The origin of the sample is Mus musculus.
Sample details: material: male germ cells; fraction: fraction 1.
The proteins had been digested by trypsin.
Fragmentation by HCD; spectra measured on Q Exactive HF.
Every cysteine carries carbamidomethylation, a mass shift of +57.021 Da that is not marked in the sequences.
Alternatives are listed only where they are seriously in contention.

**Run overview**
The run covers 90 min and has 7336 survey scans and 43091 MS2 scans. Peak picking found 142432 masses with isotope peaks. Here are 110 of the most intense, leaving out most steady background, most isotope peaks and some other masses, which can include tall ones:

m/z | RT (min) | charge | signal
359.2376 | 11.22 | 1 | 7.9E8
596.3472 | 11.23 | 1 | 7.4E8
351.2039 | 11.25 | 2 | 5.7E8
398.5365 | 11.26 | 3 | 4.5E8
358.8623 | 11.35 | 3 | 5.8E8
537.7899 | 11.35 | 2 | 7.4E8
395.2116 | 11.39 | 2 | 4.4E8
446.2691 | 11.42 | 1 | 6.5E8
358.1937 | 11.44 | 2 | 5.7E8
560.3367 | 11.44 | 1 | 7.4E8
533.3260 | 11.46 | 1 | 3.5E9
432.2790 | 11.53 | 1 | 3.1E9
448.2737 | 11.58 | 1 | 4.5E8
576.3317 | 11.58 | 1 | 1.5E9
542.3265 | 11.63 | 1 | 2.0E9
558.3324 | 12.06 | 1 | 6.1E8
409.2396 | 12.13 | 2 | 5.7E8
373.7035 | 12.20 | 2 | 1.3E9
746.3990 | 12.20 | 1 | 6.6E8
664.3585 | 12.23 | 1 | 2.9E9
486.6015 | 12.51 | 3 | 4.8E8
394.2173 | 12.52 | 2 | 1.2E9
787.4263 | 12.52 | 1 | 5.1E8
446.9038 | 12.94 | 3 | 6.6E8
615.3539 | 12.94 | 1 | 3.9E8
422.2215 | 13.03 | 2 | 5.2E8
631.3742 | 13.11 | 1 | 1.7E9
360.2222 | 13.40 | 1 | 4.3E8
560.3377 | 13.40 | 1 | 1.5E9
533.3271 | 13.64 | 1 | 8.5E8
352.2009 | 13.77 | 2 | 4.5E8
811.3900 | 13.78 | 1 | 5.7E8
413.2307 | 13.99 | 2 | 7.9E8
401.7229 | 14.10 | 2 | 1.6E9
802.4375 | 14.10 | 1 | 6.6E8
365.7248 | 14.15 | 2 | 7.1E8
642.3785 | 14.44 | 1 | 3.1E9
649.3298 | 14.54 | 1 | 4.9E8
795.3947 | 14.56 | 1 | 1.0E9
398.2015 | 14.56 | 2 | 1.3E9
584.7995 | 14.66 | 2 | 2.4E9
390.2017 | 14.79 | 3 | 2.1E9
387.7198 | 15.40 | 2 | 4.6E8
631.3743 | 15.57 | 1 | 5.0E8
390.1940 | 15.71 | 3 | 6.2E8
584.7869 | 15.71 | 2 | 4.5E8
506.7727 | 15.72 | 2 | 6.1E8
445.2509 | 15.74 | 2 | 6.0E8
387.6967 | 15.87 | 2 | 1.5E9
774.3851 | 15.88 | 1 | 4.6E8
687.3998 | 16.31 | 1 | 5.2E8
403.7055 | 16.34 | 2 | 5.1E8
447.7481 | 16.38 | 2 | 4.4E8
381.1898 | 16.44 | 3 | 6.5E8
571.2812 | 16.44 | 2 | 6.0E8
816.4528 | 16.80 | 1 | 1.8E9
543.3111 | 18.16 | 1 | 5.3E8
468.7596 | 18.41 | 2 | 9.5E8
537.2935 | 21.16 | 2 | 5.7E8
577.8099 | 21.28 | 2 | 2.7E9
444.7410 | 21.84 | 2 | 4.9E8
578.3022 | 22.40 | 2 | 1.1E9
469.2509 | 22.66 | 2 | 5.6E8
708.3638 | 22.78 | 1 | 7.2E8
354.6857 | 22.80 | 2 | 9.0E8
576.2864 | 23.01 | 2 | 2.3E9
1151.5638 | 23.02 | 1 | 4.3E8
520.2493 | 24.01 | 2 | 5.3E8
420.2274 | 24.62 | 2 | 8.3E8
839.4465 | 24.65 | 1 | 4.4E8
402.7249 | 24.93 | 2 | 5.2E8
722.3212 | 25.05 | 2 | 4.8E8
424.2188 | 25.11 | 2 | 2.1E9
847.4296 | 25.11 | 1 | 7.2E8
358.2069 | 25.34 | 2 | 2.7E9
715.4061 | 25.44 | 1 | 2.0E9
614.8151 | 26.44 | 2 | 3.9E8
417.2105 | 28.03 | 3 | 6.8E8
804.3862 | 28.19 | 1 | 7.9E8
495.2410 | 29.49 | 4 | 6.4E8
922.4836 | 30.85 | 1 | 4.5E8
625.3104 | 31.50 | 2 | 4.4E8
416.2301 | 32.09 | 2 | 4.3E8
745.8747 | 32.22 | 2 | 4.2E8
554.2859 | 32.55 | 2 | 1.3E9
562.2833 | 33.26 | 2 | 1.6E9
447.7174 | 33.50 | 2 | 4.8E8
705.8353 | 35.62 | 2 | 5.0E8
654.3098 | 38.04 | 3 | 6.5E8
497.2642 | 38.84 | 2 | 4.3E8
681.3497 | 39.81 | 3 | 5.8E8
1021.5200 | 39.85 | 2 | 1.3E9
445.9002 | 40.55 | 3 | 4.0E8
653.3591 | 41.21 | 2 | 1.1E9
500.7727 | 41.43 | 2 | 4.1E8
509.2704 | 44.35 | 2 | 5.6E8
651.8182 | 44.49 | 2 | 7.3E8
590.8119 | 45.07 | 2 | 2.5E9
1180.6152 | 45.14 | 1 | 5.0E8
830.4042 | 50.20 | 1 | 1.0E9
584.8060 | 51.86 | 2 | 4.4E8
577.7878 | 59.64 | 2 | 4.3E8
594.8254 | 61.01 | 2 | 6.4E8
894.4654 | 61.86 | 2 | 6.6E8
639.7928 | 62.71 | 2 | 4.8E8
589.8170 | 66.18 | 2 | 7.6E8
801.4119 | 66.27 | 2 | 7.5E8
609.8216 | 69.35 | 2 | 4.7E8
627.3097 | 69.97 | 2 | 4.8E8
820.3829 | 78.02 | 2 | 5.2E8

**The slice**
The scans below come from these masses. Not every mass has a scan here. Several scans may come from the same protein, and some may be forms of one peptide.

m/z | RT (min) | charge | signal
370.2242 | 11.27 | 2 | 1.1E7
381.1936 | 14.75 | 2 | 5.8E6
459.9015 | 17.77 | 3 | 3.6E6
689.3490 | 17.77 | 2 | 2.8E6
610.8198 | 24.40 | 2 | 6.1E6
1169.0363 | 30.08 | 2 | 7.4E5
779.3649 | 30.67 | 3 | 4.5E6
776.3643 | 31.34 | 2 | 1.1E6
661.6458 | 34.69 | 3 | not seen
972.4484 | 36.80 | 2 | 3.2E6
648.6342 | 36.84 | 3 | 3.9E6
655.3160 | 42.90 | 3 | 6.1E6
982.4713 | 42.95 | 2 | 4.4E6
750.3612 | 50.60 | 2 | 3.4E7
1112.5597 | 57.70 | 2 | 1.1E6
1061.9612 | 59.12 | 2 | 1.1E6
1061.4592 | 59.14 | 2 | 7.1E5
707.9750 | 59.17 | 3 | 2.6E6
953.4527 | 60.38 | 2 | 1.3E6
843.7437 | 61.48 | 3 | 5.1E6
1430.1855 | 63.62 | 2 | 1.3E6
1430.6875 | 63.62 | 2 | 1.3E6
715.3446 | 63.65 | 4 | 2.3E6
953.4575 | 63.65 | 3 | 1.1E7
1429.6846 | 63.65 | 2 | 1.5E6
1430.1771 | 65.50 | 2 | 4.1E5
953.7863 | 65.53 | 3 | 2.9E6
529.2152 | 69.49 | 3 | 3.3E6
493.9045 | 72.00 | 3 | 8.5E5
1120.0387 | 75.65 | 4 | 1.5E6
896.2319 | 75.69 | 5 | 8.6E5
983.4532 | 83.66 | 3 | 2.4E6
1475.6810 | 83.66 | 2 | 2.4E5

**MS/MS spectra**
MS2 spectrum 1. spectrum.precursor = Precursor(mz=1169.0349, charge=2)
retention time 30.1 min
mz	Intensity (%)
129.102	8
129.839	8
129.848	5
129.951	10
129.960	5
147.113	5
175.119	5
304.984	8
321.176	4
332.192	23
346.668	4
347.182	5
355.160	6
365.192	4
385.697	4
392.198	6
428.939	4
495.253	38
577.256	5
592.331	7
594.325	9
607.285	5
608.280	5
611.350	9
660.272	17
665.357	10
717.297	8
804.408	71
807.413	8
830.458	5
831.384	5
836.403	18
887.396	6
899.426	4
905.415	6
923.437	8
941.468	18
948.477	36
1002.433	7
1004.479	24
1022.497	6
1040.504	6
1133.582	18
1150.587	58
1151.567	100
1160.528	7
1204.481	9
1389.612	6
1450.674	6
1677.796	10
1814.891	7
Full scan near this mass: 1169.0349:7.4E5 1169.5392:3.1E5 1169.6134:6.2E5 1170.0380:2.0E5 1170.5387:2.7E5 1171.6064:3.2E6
Ions assigned:
  147.113 y1
  332.192 y3
  495.253 y4
  594.325 y5
  665.357 y6
  948.477 y9
  1133.582 y11
  1450.674 y14
  1677.796 y17
  1814.891 y18
  660.272 b6
  717.297 b7
  887.396 b9
  1002.433 b10
  1204.481 b12
  1389.612 b14
  129.102 y1-H2O
  899.426 y18-NH3++
  1160.528 prec-NH3++
  355.160 internal PADA
  365.192 internal HGGL
Proposed sequence: NSSYAHGGLDSN(+0.98)GKPADAVYGQK (near certain, 98%)
Protein: Ras GTPase-activating protein-binding protein 1 (G3bp1, P97855)

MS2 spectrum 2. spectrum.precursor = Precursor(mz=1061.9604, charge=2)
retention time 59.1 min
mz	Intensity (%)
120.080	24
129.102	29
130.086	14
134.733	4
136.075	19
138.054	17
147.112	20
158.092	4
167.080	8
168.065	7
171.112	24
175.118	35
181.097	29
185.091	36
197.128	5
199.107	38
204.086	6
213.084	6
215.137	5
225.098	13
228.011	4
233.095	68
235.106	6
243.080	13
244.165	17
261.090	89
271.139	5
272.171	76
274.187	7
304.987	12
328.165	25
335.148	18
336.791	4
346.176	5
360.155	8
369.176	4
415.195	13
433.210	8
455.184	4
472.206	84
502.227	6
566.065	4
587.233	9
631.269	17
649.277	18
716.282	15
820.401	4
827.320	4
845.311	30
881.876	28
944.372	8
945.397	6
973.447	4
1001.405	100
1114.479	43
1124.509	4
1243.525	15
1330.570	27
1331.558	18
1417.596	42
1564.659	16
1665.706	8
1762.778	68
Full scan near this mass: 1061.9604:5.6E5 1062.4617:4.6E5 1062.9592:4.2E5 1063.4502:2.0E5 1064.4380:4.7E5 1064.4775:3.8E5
Ions assigned:
  175.118 y1
  335.148 y2
  472.206 y3
  587.233 y4
  716.282 y5
  845.311 y6
  944.372 y7
  1001.405 y8
  1114.479 y9
  1243.525 y10
  1330.570 y11
  1417.596 y12
  1564.659 y13
  1665.706 y14
  1762.778 y15
  881.876 y15++
  261.090 b2
  360.155 b3
  158.092 y1-NH3
  455.184 y3-NH3
  827.320 y6-H2O
  243.080 b2-H2O
  233.095 a2
  171.112 internal IG
  181.097 internal PT-H2O
  197.128 internal VP
  199.107 internal PT
  235.106 internal FS
  328.165 internal MVP
  346.176 internal PTF
  649.277 internal PTFSSE
  120.080 Imm-F
Proposed sequence: EMVPTFSSEIGVEEDHCR isolated at M+1 (near certain, 99%)
Protein: Kinesin-like protein KIF23 (Kif23, E9Q5G3)

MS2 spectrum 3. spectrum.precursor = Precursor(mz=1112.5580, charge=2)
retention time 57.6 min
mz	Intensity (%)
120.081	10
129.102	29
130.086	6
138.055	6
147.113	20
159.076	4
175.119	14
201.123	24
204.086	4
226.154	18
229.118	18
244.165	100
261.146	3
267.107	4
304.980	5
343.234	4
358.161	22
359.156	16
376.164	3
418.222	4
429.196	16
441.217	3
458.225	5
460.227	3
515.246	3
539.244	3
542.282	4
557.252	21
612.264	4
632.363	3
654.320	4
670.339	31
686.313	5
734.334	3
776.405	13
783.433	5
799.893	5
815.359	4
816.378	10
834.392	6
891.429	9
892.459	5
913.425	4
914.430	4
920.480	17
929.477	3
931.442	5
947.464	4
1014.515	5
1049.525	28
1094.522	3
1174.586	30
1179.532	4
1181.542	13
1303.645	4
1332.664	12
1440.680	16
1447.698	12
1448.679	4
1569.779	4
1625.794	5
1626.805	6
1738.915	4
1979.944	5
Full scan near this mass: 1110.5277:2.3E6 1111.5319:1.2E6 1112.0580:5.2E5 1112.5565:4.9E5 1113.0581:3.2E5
Ions assigned:
  147.113 y1
  244.165 y2
  343.234 y3
  632.363 y6
  776.405 y8
  891.429 y9
  1174.586 y12
  1303.645 y13
  1440.680 y14
  229.118 b2
  358.161 b3
  429.196 b4
  557.252 b5
  670.339 b6
  783.433 b7
  920.480 b8
  1049.525 b9
  1332.664 b12
  1447.698 b13
  1979.944 b19
  129.102 y1-H2O
  130.086 y1-NH3
  226.154 y2-H2O
  539.244 b5-H2O
  201.123 a2
  267.107 internal HE
  359.156 internal SVN(+0.98)G
Proposed sequence: DIEAQLIHEPSVN(+0.98)GSSTTVPK isolated at M+1 (very likely, 90%)
Protein: Protein NEDD1 (Nedd1, P33215)

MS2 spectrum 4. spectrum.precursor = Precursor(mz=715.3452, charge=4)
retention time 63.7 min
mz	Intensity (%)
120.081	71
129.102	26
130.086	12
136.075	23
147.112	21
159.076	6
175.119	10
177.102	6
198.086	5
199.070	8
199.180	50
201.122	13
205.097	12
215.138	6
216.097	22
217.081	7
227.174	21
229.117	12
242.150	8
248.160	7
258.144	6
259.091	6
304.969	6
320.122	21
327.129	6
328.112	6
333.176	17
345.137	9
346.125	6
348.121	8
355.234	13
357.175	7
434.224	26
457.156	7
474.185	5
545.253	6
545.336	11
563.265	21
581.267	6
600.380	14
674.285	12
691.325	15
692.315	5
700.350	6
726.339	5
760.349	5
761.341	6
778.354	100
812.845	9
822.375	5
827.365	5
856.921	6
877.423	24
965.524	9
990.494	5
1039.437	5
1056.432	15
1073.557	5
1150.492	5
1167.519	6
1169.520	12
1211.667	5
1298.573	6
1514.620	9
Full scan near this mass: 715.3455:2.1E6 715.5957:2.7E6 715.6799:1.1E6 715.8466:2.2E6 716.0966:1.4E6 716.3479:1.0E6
Ions assigned:
  147.112 y1
  333.176 y3
  434.224 y4
  563.265 y5
  691.325 y6
  778.354 y7
  877.423 y8
  227.174 b2
  355.234 b3
  700.350 b6
  129.102 y1-H2O
  130.086 y1-NH3
  258.144 y2-H2O
  545.253 y5-H2O
  760.349 y7-H2O
  199.180 a2
  159.076 internal TG
  198.086 internal QS-H2O
  199.070 internal SE-H2O
  201.122 internal DL-CO
  216.097 internal QS
  217.081 internal SE
  229.117 internal DL
  242.150 internal IQ
  259.091 internal EE
  327.129 internal QSE-H2O
  328.112 internal SEE-H2O
  345.137 internal QSE
  346.125 internal SEE
  348.121 internal TMD
  357.175 internal EIN
Proposed sequence: LIQSEEINDTHIQTMDLVSQETGEK (very likely, 90%)
Protein: STE20-like serine/threonine-protein kinase (Slk, O54988)

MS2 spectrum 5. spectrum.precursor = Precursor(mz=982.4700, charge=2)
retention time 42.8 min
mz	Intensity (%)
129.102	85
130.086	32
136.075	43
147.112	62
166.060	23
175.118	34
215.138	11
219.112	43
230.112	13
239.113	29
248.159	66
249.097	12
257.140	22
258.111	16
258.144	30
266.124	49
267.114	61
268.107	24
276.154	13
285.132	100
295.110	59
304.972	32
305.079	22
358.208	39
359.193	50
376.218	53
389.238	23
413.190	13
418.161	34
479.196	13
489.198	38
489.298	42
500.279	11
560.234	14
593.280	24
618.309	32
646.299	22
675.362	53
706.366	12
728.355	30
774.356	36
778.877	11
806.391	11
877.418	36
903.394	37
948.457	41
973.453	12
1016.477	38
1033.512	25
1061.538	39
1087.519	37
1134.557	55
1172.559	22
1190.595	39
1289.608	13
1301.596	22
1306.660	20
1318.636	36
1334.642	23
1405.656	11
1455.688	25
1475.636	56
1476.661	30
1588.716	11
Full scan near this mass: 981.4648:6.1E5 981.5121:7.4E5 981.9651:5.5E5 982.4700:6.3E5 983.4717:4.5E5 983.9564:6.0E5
Ions assigned:
  147.112 y1
  248.159 y2
  376.218 y3
  489.298 y4
  675.362 y6
  877.418 y8
  948.457 y9
  1061.538 y10
  1190.595 y11
  1318.636 y12
  1455.688 y13
  728.355 y13++
  778.877 y14++
  295.110 b2
  646.299 b5
  774.356 b6
  903.394 b7
  1016.477 b8
  1087.519 b9
  1475.636 b13
  1588.716 b14
  129.102 y1-H2O
  130.086 y1-NH3
  358.208 y3-H2O
  359.193 y3-NH3
  1172.559 y11-H2O
  1301.596 y12-NH3
  267.114 a2
  973.453 prec-H2O++
  215.138 internal LT
  230.112 internal QT
  239.113 internal TH
  266.124 internal HQ
  136.075 Imm-Y
Proposed sequence: YMLTHQELASDGEIQTK (near certain, 99%)
Protein: Kinesin-like protein KIF23 (Kif23, E9Q5G3)

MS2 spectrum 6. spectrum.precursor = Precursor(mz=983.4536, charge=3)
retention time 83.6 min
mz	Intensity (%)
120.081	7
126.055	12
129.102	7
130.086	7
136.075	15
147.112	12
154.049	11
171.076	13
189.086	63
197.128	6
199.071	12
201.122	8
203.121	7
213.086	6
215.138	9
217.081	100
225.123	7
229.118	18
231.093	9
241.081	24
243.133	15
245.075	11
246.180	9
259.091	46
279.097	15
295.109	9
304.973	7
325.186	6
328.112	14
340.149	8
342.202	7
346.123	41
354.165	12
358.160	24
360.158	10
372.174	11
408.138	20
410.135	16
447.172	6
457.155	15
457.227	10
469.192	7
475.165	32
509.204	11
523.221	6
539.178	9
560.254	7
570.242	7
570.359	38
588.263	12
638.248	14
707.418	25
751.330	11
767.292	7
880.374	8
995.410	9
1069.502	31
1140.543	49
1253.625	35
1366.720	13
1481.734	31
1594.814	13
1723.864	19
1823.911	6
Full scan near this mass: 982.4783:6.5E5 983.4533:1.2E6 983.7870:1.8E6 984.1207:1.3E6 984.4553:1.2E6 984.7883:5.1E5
Ions assigned:
  147.112 y1
  246.180 y2
  570.359 y5
  707.418 y6
  1069.502 y9
  1140.543 y10
  1253.625 y11
  1366.720 y12
  1481.734 y13
  1594.814 y14
  1723.864 y15
  217.081 b2
  346.123 b3
  475.165 b4
  129.102 y1-H2O
  130.086 y1-NH3
  199.071 b2-H2O
  328.112 b3-H2O
  457.155 b4-H2O
  570.242 b5-H2O
  189.086 a2
  447.172 a4
  201.122 internal VE-CO
  215.138 internal EL-CO
  225.123 internal EL-H2O
  229.118 internal VE
  241.081 internal EE-H2O
  243.133 internal EL
  245.075 internal ED
  259.091 internal EE
  279.097 internal DY
  295.109 internal YM
  325.186 internal PNI
  340.149 internal LED-H2O
  342.202 internal VEI
  354.165 internal EEL-H2O
  358.160 internal LED
  360.158 internal MVE
  372.174 internal EEL
  408.138 internal EDY
  410.135 internal DYM
  457.227 internal VEID
  509.204 internal DYMV
  523.221 internal YMVE
  539.178 internal EDYM
  136.075 Imm-Y
Proposed sequence: SEEELEDYMVEIDILASCDHPNIVK (near certain, 99%)
Protein: STE20-like serine/threonine-protein kinase (Slk, O54988)

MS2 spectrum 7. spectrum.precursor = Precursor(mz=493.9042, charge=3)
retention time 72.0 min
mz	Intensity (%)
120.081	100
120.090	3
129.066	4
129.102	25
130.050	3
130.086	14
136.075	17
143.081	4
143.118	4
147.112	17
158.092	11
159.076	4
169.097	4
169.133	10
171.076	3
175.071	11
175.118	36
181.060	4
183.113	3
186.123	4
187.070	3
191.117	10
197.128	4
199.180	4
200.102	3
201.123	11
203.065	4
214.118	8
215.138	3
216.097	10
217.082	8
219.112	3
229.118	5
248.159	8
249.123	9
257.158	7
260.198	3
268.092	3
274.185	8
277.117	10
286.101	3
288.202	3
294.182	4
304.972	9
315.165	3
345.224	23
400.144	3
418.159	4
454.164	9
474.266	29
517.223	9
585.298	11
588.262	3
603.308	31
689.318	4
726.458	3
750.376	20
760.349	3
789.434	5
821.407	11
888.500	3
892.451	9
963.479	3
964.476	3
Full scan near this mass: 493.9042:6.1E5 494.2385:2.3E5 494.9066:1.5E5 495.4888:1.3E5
Ions assigned:
  175.118 y1
  274.185 y2
  345.224 y3
  474.266 y4
  603.308 y5
  750.376 y6
  821.407 y7
  892.451 y8
  963.479 y9
  203.065 b2
  418.159 b4
  517.223 b5
  588.262 b6
  158.092 y1-NH3
  257.158 y2-NH3
  585.298 y5-H2O
  286.101 b3-H2O
  400.144 b4-H2O
  175.071 a2
  143.081 internal AA
  186.123 internal NV-CO
  191.117 internal AF-CO
  214.118 internal NV
  216.097 internal TN
  219.112 internal AF
  249.123 internal FE-CO
  277.117 internal FE
  315.165 internal TNV
  120.081 Imm-F
  964.476 y9 13C
Proposed sequence: DSTNVAAAFEEAVR (near certain, 99%)
Protein: Ras-related protein Rab-9A (Rab9a, Q9R0M6)

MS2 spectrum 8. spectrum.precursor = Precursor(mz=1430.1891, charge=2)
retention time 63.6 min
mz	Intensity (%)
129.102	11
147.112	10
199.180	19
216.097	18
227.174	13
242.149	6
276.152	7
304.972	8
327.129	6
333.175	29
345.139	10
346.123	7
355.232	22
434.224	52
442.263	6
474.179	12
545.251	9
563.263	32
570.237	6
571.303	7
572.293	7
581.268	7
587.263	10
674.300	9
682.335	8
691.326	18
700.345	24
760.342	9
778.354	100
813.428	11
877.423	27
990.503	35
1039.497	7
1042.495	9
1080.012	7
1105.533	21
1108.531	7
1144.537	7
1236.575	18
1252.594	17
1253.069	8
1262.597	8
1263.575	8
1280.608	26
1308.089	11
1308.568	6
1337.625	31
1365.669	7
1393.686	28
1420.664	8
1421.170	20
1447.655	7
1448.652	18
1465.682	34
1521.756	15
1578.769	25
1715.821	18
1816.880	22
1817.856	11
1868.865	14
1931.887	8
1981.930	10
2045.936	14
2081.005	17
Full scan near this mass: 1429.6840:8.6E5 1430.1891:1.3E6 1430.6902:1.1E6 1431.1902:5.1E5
Ions assigned:
  147.112 y1
  276.152 y2
  333.175 y3
  434.224 y4
  563.263 y5
  691.326 y6
  778.354 y7
  877.423 y8
  990.503 y9
  1105.533 y10
  1236.575 y11
  1337.625 y12
  1465.682 y13
  1578.769 y14
  1715.821 y15
  1816.880 y16
  1931.887 y17
  2045.936 y18
  1080.012 y19++
  1144.537 y20++
  1252.594 y22++
  227.174 b2
  355.232 b3
  442.263 b4
  571.303 b5
  700.345 b6
  813.428 b7
  1042.495 b9
  1280.608 b11
  1393.686 b12
  1521.756 b13
  1868.865 b16
  1981.930 b17
  2081.005 b18
  129.102 y1-H2O
  545.251 y5-H2O
  674.300 y6-NH3
  760.342 y7-H2O
  1447.655 y13-H2O
  1448.652 y13-NH3
  1308.089 y23-NH3++
  682.335 b6-H2O
  1262.597 b11-H2O
  1263.575 b11-NH3
  199.180 a2
  1420.664 prec-H2O++
  1421.170 prec-NH3++
  216.097 internal QS
  242.149 internal IQ
  327.129 internal QSE-H2O
  345.139 internal QSE
  346.123 internal SEE
  474.179 internal QSEE
Proposed sequence: LIQSEEINDTHIQTMDLVSQETGEK isolated at M+1 (near certain, 99%)
Protein: STE20-like serine/threonine-protein kinase (Slk, O54988)

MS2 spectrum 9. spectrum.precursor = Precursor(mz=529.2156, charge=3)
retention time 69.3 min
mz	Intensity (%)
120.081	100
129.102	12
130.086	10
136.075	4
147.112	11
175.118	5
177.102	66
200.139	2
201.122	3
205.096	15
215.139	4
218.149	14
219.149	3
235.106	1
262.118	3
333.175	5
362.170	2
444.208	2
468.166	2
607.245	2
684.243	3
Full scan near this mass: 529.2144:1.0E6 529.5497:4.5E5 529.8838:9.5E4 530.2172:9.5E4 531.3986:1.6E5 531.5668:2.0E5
Ions assigned: no assignments
Proposed sequence: unidentified

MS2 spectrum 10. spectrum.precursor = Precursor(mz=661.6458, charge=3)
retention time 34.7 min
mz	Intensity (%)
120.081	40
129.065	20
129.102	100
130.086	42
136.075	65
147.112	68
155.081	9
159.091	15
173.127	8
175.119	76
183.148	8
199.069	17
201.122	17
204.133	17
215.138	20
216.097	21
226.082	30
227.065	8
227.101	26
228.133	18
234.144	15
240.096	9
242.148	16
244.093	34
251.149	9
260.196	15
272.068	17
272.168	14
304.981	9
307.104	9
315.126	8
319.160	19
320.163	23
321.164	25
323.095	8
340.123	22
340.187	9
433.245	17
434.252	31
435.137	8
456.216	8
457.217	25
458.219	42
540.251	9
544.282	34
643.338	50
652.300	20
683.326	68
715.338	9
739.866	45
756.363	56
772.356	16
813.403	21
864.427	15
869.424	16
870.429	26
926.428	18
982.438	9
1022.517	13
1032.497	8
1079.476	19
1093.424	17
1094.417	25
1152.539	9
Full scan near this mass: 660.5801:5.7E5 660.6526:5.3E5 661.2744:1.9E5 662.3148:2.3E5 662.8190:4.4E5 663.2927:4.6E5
Ions assigned:
  175.119 y1
  715.338 y7
  772.356 y8
  869.424 y9
  926.428 y10
  1152.539 y12
  739.866 y15++
  813.403 y16++
  870.429 y17++
  244.093 b2
  683.326 b13++
  226.082 b2-H2O
  227.065 b2-NH3
  340.123 b3-H2O
  456.216 b8-NH3++
  216.097 a2
  315.126 internal GGEA
  120.081 Imm-F
Proposed sequence: ENNFIGRPEGPGPGGEAER (near certain, 99%)
Protein: DNA-binding protein Rfx5 (Rfx5, Q9JL61)

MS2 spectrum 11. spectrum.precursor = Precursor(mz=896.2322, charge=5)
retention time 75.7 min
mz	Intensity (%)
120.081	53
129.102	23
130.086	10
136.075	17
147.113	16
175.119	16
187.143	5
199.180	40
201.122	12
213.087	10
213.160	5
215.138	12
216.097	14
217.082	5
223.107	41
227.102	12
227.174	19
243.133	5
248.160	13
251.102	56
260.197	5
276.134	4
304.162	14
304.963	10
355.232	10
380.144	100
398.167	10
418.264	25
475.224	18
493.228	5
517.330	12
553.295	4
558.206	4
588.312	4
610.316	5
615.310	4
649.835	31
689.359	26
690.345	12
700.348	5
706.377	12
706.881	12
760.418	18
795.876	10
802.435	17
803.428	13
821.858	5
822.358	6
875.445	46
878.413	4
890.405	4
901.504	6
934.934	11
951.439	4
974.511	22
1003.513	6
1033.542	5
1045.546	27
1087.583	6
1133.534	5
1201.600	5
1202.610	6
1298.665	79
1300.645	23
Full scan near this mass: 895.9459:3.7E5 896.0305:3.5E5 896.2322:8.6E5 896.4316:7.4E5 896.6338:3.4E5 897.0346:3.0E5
Ions assigned:
  147.113 y1
  248.160 y2
  418.264 y4
  517.330 y5
  760.418 y7
  875.445 y8
  974.511 y9
  1045.546 y10
  227.174 b2
  355.232 b3
  700.348 b6
  934.934 b16++
  129.102 y1-H2O
  130.086 y1-NH3
  201.122 y4-NH3++
  553.295 b5-H2O
  199.180 a2
  120.081 Imm-F
Proposed sequence: LIQSEEINDTHIQTMDLVSQETGEKEADFQAVDNEVGLTK isolated at M+2 (very likely, 90%)
Protein: STE20-like serine/threonine-protein kinase (Slk, O54988)

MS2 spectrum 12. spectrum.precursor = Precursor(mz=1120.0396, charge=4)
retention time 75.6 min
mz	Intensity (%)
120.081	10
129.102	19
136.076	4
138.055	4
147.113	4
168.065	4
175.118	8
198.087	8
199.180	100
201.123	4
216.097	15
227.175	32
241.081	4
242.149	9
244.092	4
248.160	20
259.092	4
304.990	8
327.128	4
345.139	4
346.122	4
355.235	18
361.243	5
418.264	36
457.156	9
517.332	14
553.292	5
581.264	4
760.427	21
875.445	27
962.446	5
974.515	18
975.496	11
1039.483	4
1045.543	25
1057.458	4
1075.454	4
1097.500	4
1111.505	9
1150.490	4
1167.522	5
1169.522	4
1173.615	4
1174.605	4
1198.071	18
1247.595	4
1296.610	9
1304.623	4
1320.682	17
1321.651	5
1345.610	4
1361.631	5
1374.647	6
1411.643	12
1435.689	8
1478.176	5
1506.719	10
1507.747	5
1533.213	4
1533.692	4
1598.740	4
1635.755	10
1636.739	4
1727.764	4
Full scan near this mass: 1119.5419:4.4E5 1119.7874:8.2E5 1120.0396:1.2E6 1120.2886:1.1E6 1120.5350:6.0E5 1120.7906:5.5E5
Ions assigned:
  147.113 y1
  248.160 y2
  361.243 y3
  418.264 y4
  517.332 y5
  760.427 y7
  875.445 y8
  974.515 y9
  1045.543 y10
  1173.615 y11
  1320.682 y12
  1435.689 y13
  1506.719 y14
  1635.755 y15
  975.496 y18++
  1198.071 y22++
  1247.595 y23++
  1361.631 y25++
  227.175 b2
  355.235 b3
  129.102 y1-H2O
  201.123 y4-NH3++
  1533.213 y28-NH3++
  553.292 b5-H2O
  199.180 a2
  198.087 internal QS-H2O
  216.097 internal QS
  241.081 internal EE-H2O
  242.149 internal IQ
  244.092 internal NE
  259.092 internal EE
  327.128 internal QSE-H2O
  345.139 internal QSE
  346.122 internal SEE
  120.081 Imm-F
Proposed sequence: LIQSEEINDTHIQTMDLVSQETGEKEADFQAVDNEVGLTK isolated at M+2 (very likely, 95%)
Protein: STE20-like serine/threonine-protein kinase (Slk, O54988)

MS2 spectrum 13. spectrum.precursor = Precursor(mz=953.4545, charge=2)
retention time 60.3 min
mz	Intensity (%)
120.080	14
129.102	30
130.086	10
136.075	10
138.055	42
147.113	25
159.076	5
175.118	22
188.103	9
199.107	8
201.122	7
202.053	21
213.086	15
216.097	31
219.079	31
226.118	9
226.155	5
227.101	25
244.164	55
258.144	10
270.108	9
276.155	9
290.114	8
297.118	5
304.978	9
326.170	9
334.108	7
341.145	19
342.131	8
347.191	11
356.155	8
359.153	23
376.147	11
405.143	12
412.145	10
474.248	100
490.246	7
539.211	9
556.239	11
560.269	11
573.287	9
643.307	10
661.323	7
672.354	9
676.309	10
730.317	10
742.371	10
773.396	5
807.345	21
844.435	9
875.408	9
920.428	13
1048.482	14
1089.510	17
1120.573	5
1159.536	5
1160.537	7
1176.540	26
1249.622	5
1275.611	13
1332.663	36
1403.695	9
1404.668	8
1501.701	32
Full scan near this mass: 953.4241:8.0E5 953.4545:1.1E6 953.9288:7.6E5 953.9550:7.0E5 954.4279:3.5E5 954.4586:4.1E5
Ions assigned:
  147.113 y1
  244.164 y2
  573.287 y5
  672.354 y6
  773.396 y7
  844.435 y8
  1120.573 y10
  1332.663 y12
  1403.695 y13
  216.097 b2
  129.102 y1-H2O
  130.086 y1-NH3
  226.155 y2-H2O
  356.155 b4-H2O
  556.239 b6-H2O
  188.103 a2
  359.153 internal GTEA
  376.147 internal PDY
  560.269 internal PDYLA
  136.075 Imm-Y
Proposed sequence: NTGTEAPDYLATVDVDPK (near certain, 99%)
Protein: Selenium-binding protein 2 (Selenbp2, Q63836) (or a close relative)
Likely interfering peptide: AM(+15.99)ADPEVQQIMSDPAMR, 2+, precursor 953.42. Ions: y1 175.118, b2 219.079, b3 290.114, b4 405.143, y4 474.248, y6 676.309, y7 807.345, y8 920.428, y9 1048.482, y10 1176.540, y11 1275.611, y13 1501.701

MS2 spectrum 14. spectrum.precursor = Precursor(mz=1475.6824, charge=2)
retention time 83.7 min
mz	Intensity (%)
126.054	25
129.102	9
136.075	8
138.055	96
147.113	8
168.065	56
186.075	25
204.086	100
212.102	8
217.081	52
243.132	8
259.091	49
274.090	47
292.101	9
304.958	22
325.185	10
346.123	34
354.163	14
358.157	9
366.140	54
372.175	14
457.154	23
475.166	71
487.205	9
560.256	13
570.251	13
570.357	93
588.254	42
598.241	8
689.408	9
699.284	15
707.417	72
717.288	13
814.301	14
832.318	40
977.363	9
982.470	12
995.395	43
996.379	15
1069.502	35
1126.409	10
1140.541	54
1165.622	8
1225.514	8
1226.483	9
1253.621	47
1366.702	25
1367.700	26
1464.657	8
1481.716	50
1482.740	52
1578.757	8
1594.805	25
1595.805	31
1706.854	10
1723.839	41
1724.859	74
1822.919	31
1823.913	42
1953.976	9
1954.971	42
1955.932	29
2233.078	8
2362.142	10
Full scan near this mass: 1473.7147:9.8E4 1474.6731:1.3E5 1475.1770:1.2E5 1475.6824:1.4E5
Ions assigned:
  147.113 y1
  570.357 y5
  707.417 y6
  982.470 y8
  1069.502 y9
  1140.541 y10
  1253.621 y11
  1366.702 y12
  1481.716 y13
  1594.805 y14
  1723.839 y15
  1822.919 y16
  1953.976 y17
  217.081 b2
  346.123 b3
  475.166 b4
  588.254 b5
  717.288 b6
  832.318 b7
  995.395 b8
  1126.409 b9
  129.102 y1-H2O
  1706.854 y15-NH3
  457.154 b4-H2O
  699.284 b6-H2O
  814.301 b7-H2O
  977.363 b8-H2O
  560.256 a5
  212.102 internal PN
  243.132 internal EL
  259.091 internal EE
  325.185 internal PNI
  354.163 internal EEL-H2O
  358.157 internal LED
  372.175 internal EEL
  136.075 Imm-Y
  1367.700 y12 13C
  1595.805 y14 13C
  1823.913 y16 13C
  1954.971 y17 13C
Proposed sequence: SEEELEDYMVEIDILASCDHPNIVK isolated at M+2 (near certain, 99%)
Protein: STE20-like serine/threonine-protein kinase (Slk, O54988)

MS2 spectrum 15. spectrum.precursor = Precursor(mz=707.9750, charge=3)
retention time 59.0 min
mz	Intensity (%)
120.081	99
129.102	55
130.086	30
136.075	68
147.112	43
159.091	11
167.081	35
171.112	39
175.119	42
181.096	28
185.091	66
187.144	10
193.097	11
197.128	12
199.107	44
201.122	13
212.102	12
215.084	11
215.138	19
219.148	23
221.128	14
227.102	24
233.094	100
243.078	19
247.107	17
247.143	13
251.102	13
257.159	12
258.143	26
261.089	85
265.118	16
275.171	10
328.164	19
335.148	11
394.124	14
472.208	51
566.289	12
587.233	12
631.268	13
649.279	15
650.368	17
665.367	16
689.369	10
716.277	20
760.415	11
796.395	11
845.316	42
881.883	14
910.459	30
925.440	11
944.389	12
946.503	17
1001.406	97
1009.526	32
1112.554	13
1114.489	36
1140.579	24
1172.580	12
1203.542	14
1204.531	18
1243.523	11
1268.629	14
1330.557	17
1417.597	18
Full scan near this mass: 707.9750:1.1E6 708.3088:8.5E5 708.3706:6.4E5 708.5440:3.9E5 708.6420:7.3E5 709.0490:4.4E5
Ions assigned:
  175.119 y1
  335.148 y2
  472.208 y3
  587.233 y4
  716.277 y5
  845.316 y6
  944.389 y7
  1001.406 y8
  1114.489 y9
  1243.523 y10
  1330.557 y11
  1417.597 y12
  881.883 y15++
  261.089 b2
  243.078 b2-H2O
  233.094 a2
  171.112 internal IG
  181.096 internal PT-H2O
  197.128 internal VP
  199.107 internal PT
  649.279 internal PTFSSE
  120.081 Imm-F
Proposed sequence: EMVPTFSSEIGVEEDHCR (near certain, 99%)
Protein: Kinesin-like protein KIF23 (Kif23, E9Q5G3)

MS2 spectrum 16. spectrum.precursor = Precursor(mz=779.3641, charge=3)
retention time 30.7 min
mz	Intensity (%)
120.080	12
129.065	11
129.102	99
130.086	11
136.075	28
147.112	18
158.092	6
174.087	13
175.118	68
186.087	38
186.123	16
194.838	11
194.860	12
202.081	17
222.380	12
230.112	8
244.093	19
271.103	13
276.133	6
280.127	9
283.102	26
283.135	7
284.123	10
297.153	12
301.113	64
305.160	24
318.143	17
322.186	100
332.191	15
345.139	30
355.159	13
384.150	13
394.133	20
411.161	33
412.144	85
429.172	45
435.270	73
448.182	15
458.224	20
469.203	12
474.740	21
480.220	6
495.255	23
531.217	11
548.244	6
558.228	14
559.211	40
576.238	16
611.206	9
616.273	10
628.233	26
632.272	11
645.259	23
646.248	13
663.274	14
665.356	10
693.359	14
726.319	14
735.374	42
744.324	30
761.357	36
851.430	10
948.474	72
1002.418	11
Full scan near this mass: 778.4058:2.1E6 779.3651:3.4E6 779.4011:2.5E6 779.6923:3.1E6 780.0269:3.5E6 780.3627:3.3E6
Compared with scan 1, this peptide measures about 0.98 Da lighter. Shared peaks include that scan's b10, y1, y3, y4, y6 and y9.
Ions assigned:
  147.112 y1
  332.191 y3
  495.255 y4
  665.356 y6
  948.474 y9
  474.740 y9++
  202.081 b2
  1002.418 b10
  129.102 y1-H2O
  130.086 y1-NH3
  271.103 b3-H2O
  174.087 a2
  136.075 Imm-Y
Proposed sequence: NSSYAHGGLDSNGKPADAVYGQK (very likely, 90%)
Protein: Ras GTPase-activating protein-binding protein 1 (G3bp1, P97855)

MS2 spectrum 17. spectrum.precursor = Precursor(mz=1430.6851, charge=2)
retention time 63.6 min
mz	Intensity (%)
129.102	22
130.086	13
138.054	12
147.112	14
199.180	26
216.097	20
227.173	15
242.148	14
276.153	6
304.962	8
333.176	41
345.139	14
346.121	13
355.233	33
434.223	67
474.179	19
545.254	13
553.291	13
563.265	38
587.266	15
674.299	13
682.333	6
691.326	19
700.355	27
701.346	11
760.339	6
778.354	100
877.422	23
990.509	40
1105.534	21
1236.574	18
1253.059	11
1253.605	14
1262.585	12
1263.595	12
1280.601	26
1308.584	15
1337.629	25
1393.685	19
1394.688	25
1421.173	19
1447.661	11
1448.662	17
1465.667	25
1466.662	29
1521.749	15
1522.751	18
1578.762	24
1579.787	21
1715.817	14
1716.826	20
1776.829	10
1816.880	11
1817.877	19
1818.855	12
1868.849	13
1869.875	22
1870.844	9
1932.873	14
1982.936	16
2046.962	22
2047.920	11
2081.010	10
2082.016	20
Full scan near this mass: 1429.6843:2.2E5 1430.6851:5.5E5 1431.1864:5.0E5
Ions assigned:
  147.112 y1
  276.153 y2
  333.176 y3
  434.223 y4
  563.265 y5
  691.326 y6
  778.354 y7
  877.422 y8
  990.509 y9
  1105.534 y10
  1236.574 y11
  1337.629 y12
  1465.667 y13
  1578.762 y14
  1715.817 y15
  1816.880 y16
  227.173 b2
  355.233 b3
  700.355 b6
  1280.601 b11
  1393.685 b12
  1521.749 b13
  1868.849 b16
  2081.010 b18
  1263.595 b22++
  129.102 y1-H2O
  130.086 y1-NH3
  545.254 y5-H2O
  674.299 y6-NH3
  760.339 y7-H2O
  1447.661 y13-H2O
  1448.662 y13-NH3
  553.291 b5-H2O
  682.333 b6-H2O
  1262.585 b11-H2O
  199.180 a2
  1421.173 prec-NH3++
  216.097 internal QS
  242.148 internal IQ
  345.139 internal QSE
  346.121 internal SEE
  474.179 internal QSEE
  1394.688 b12 13C
  1466.662 y13 13C
  1522.751 b13 13C
  1716.826 y15 13C
  1817.877 y16 13C
  2082.016 b18 13C
Proposed sequence: LIQSEEINDTHIQTMDLVSQETGEK isolated at M+2 (near certain, 99%)
Protein: STE20-like serine/threonine-protein kinase (Slk, O54988)

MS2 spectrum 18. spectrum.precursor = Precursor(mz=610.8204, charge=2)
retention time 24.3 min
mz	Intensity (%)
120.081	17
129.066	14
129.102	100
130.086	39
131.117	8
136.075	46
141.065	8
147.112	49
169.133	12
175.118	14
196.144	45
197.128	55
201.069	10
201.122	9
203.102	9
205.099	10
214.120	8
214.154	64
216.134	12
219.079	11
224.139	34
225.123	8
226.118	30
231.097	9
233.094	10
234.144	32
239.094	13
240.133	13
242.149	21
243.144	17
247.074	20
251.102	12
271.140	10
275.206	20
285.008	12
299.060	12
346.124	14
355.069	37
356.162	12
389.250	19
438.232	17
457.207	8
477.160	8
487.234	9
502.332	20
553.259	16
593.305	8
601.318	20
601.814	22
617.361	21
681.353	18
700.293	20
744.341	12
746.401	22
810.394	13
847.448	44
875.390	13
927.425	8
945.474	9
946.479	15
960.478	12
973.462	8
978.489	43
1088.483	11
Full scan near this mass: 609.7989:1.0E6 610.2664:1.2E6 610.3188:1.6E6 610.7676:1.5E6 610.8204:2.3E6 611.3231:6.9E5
Ions assigned:
  147.112 y1
  275.206 y2
  389.250 y3
  502.332 y4
  617.361 y5
  746.401 y6
  847.448 y7
  978.489 y8
  242.149 b2
  129.102 y1-H2O
  130.086 y1-NH3
  960.478 y8-H2O
  224.139 b2-H2O
  225.123 b2-NH3
  356.162 b3-NH3
  457.207 b4-NH3
  700.293 b6-H2O
  927.425 b8-H2O
  214.154 a2
  601.318 prec-H2O++
  346.124 internal TED
  477.160 internal MTED
  601.814 prec-H2O++ 13C
Proposed sequence: QLMTEDLNKK isolated at M+1 (near certain, 99%)
Protein: Kinesin-like protein KIF23 (Kif23, E9Q5G3)

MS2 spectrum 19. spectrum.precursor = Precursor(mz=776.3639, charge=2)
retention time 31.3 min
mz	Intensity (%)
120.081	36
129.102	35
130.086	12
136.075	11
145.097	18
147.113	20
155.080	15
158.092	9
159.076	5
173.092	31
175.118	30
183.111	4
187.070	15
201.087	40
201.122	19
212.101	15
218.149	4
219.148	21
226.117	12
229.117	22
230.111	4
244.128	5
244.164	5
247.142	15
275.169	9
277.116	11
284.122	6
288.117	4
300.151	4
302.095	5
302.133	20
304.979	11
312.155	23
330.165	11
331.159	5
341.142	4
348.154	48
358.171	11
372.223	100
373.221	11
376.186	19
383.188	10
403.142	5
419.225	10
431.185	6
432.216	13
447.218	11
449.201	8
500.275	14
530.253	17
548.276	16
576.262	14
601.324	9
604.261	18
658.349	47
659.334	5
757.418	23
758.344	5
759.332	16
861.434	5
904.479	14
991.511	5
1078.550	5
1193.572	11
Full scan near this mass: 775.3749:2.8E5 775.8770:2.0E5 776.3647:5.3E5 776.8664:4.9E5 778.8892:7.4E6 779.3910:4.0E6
Ions assigned:
  147.113 y1
  218.149 y2
  275.169 y3
  372.223 y4
  500.275 y6
  601.324 y7
  658.349 y8
  757.418 y9
  904.479 y10
  991.511 y11
  1078.550 y12
  1193.572 y13
  173.092 b2
  230.111 b3
  129.102 y1-H2O
  130.086 y1-NH3
  201.122 y2-NH3
  155.080 b2-H2O
  212.101 b3-H2O
  341.142 b4-H2O
  145.097 a2
  159.076 internal TG
  187.070 internal GE
  219.148 internal FV-CO
  226.117 internal GAP
  247.142 internal FV
  288.117 internal TGE
  302.095 internal GED
  403.142 internal TGED
  120.081 Imm-F
Proposed sequence: ATGEDSSFVGTGAPGAK (near certain, 99%)
Protein: Predicted gene 9 (Gm9, Q3UKW5)

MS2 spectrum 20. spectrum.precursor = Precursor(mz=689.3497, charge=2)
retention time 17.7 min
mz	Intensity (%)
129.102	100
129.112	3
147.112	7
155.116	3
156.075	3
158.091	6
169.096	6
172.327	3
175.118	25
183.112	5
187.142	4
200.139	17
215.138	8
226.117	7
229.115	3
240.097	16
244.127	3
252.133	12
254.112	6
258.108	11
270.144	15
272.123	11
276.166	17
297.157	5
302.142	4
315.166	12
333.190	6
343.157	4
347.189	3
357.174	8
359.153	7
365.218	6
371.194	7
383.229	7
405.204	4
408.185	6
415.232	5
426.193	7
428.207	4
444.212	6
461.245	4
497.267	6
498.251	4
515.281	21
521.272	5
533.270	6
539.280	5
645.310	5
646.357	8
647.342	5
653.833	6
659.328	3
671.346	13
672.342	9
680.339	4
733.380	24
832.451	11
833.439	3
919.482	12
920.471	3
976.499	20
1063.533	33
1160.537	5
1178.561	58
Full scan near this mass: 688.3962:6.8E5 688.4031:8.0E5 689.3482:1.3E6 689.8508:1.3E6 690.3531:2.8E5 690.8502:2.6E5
Ions assigned:
  175.118 y1
  276.166 y2
  405.204 y3
  533.270 y4
  733.380 y6
  832.451 y7
  919.482 y8
  976.499 y9
  1063.533 y10
  1178.561 y11
  653.833 y12++
  200.139 b2
  315.166 b3
  158.091 y1-NH3
  183.112 b2-NH3
  297.157 b3-H2O
  680.339 prec-H2O++
  240.097 internal QE-H2O
  244.127 internal KD
  258.108 internal QE
  359.153 internal QET
  371.194 internal LQE
  129.112 Imm-R
Proposed sequence: AKDSGSVSLQETR (near certain, 99%)
Protein: STE20-like serine/threonine-protein kinase (Slk, O54988)

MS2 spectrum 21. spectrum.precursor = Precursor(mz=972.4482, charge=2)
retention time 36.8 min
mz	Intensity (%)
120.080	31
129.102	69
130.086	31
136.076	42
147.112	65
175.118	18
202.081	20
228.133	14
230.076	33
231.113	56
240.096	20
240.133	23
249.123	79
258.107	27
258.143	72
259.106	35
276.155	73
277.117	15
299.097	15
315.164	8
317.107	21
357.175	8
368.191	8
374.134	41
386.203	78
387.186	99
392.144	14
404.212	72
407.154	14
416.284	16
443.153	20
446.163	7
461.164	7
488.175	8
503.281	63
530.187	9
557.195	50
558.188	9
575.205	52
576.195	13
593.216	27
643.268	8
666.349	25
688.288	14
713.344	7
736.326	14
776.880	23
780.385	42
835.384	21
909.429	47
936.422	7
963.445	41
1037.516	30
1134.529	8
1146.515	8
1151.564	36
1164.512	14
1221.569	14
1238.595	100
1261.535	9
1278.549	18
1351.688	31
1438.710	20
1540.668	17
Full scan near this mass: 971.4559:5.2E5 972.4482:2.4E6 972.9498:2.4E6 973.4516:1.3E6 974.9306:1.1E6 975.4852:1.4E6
Ions assigned:
  147.112 y1
  276.155 y2
  404.212 y3
  503.281 y4
  666.349 y5
  780.385 y6
  909.429 y7
  1037.516 y8
  1151.564 y9
  1238.595 y10
  1351.688 y11
  1438.710 y12
  776.880 y13++
  277.117 b2
  392.144 b3
  593.216 b5
  1164.512 b10
  1278.549 b11
  129.102 y1-H2O
  130.086 y1-NH3
  258.143 y2-H2O
  386.203 y3-H2O
  387.186 y3-NH3
  1134.529 y9-NH3
  1221.569 y10-NH3
  259.106 b2-H2O
  374.134 b3-H2O
  488.175 b4-H2O
  575.205 b5-H2O
  576.195 b5-NH3
  688.288 b6-H2O
  1261.535 b11-NH3
  249.123 a2
  963.445 prec-H2O++
  202.081 internal NS
  228.133 internal VQ
  230.076 internal DN
  240.096 internal QE-H2O
  258.107 internal QE
  299.097 internal DNS-H2O
  315.164 internal NSL
  317.107 internal DNS
  357.175 internal VQE
  407.154 internal ENY
  120.080 Imm-F
  136.076 Imm-Y
Proposed sequence: EFDNSLSNKENYVQEK (near certain, 99%)
Protein: Kinesin-like protein KIF23 (Kif23, E9Q5G3)

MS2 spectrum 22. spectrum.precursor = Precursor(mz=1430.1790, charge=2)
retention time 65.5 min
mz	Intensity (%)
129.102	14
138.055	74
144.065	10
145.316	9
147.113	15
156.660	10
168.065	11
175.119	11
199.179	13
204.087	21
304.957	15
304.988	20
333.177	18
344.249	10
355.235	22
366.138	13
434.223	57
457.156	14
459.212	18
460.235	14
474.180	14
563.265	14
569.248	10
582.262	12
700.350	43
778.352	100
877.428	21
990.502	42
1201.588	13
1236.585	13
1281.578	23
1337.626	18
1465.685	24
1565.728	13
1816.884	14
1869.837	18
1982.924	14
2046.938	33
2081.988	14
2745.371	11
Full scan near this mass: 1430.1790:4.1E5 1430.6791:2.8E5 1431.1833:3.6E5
Against scan 4, this peptide measures about 0.99 Da heavier. Recurring here: that scan's b3, b6, y1, y3, y4, y5, y7 and y8.
Ions assigned:
  147.113 y1
  333.177 y3
  434.223 y4
  563.265 y5
  778.352 y7
  877.428 y8
  990.502 y9
  1236.585 y11
  1337.626 y12
  1465.685 y13
  1816.884 y16
  2046.938 y18
  355.235 b3
  700.350 b6
  1281.578 b11
  1869.837 b16
  1982.924 b17
  2081.988 b18
  129.102 y1-H2O
  199.179 a2
  459.212 internal SEEI
  474.180 internal QSEE
Proposed sequence: LIQSEEIN(+0.98)DTHIQTMDLVSQETGEK (very likely, 95%)
Protein: STE20-like serine/threonine-protein kinase (Slk, O54988)

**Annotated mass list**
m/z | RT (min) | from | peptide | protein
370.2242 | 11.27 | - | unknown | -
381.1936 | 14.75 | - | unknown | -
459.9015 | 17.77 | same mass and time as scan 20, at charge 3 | AKDSGSVSLQETR | Slk
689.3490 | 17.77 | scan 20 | AKDSGSVSLQETR | Slk
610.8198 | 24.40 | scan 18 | QLMTEDLNKK isolated at M+1 | Kif23
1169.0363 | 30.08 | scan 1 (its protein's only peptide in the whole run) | NSSYAHGGLDSN(+0.98)GKPADAVYGQK | G3bp1 (rests on one peptide)
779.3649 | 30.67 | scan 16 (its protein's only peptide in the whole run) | NSSYAHGGLDSNGKPADAVYGQK | G3bp1 (rests on one peptide)
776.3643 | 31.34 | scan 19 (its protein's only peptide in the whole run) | ATGEDSSFVGTGAPGAK | Gm9 (rests on one peptide)
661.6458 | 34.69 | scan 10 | ENNFIGRPEGPGPGGEAER | Rfx5
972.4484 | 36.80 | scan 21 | EFDNSLSNKENYVQEK | Kif23
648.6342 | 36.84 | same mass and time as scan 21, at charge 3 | EFDNSLSNKENYVQEK | Kif23
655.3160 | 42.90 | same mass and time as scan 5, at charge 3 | YMLTHQELASDGEIQTK | Kif23
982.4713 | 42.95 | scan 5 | YMLTHQELASDGEIQTK | Kif23
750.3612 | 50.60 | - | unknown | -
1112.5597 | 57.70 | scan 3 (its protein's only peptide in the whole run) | DIEAQLIHEPSVN(+0.98)GSSTTVPK isolated at M+1 | Nedd1 (rests on one peptide)
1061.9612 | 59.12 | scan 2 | EMVPTFSSEIGVEEDHCR isolated at M+1 | Kif23
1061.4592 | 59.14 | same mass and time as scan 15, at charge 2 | EMVPTFSSEIGVEEDHCR | Kif23
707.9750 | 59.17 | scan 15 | EMVPTFSSEIGVEEDHCR | Kif23
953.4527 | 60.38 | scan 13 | NTGTEAPDYLATVDVDPK | Selenbp2 (or a close relative)
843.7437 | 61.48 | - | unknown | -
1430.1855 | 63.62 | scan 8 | LIQSEEINDTHIQTMDLVSQETGEK isolated at M+1 | Slk
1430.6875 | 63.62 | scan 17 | LIQSEEINDTHIQTMDLVSQETGEK isolated at M+2 | Slk
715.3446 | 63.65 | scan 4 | LIQSEEINDTHIQTMDLVSQETGEK | Slk
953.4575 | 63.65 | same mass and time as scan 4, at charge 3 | LIQSEEINDTHIQTMDLVSQETGEK | Slk
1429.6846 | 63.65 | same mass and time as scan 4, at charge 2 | LIQSEEINDTHIQTMDLVSQETGEK | Slk
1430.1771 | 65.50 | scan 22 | LIQSEEIN(+0.98)DTHIQTMDLVSQETGEK | Slk
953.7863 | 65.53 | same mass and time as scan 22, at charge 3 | LIQSEEIN(+0.98)DTHIQTMDLVSQETGEK | Slk
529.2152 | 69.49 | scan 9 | unknown | -
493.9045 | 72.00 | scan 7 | DSTNVAAAFEEAVR | Rab9a
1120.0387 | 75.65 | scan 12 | LIQSEEINDTHIQTMDLVSQETGEKEADFQAVDNEVGLTK isolated at M+2 | Slk
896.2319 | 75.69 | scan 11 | LIQSEEINDTHIQTMDLVSQETGEKEADFQAVDNEVGLTK isolated at M+2 | Slk
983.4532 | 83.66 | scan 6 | SEEELEDYMVEIDILASCDHPNIVK | Slk
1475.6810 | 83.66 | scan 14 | SEEELEDYMVEIDILASCDHPNIVK isolated at M+2 | Slk

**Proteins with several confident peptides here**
- Scans 2, 5, 15, 18 and 21: 4 peptides of Kinesin-like protein KIF23 (Kif23, E9Q5G3). These scans cover residues 510-519, 529-544, 776-793 and 851-867 of its 953 residues.
- Scans 4, 6, 8, 11, 12, 14, 17, 20 and 22: 4 peptides of STE20-like serine/threonine-protein kinase (Slk, O54988). These scans cover residues 69-93, 481-520 and 772-784 of its 1233 residues.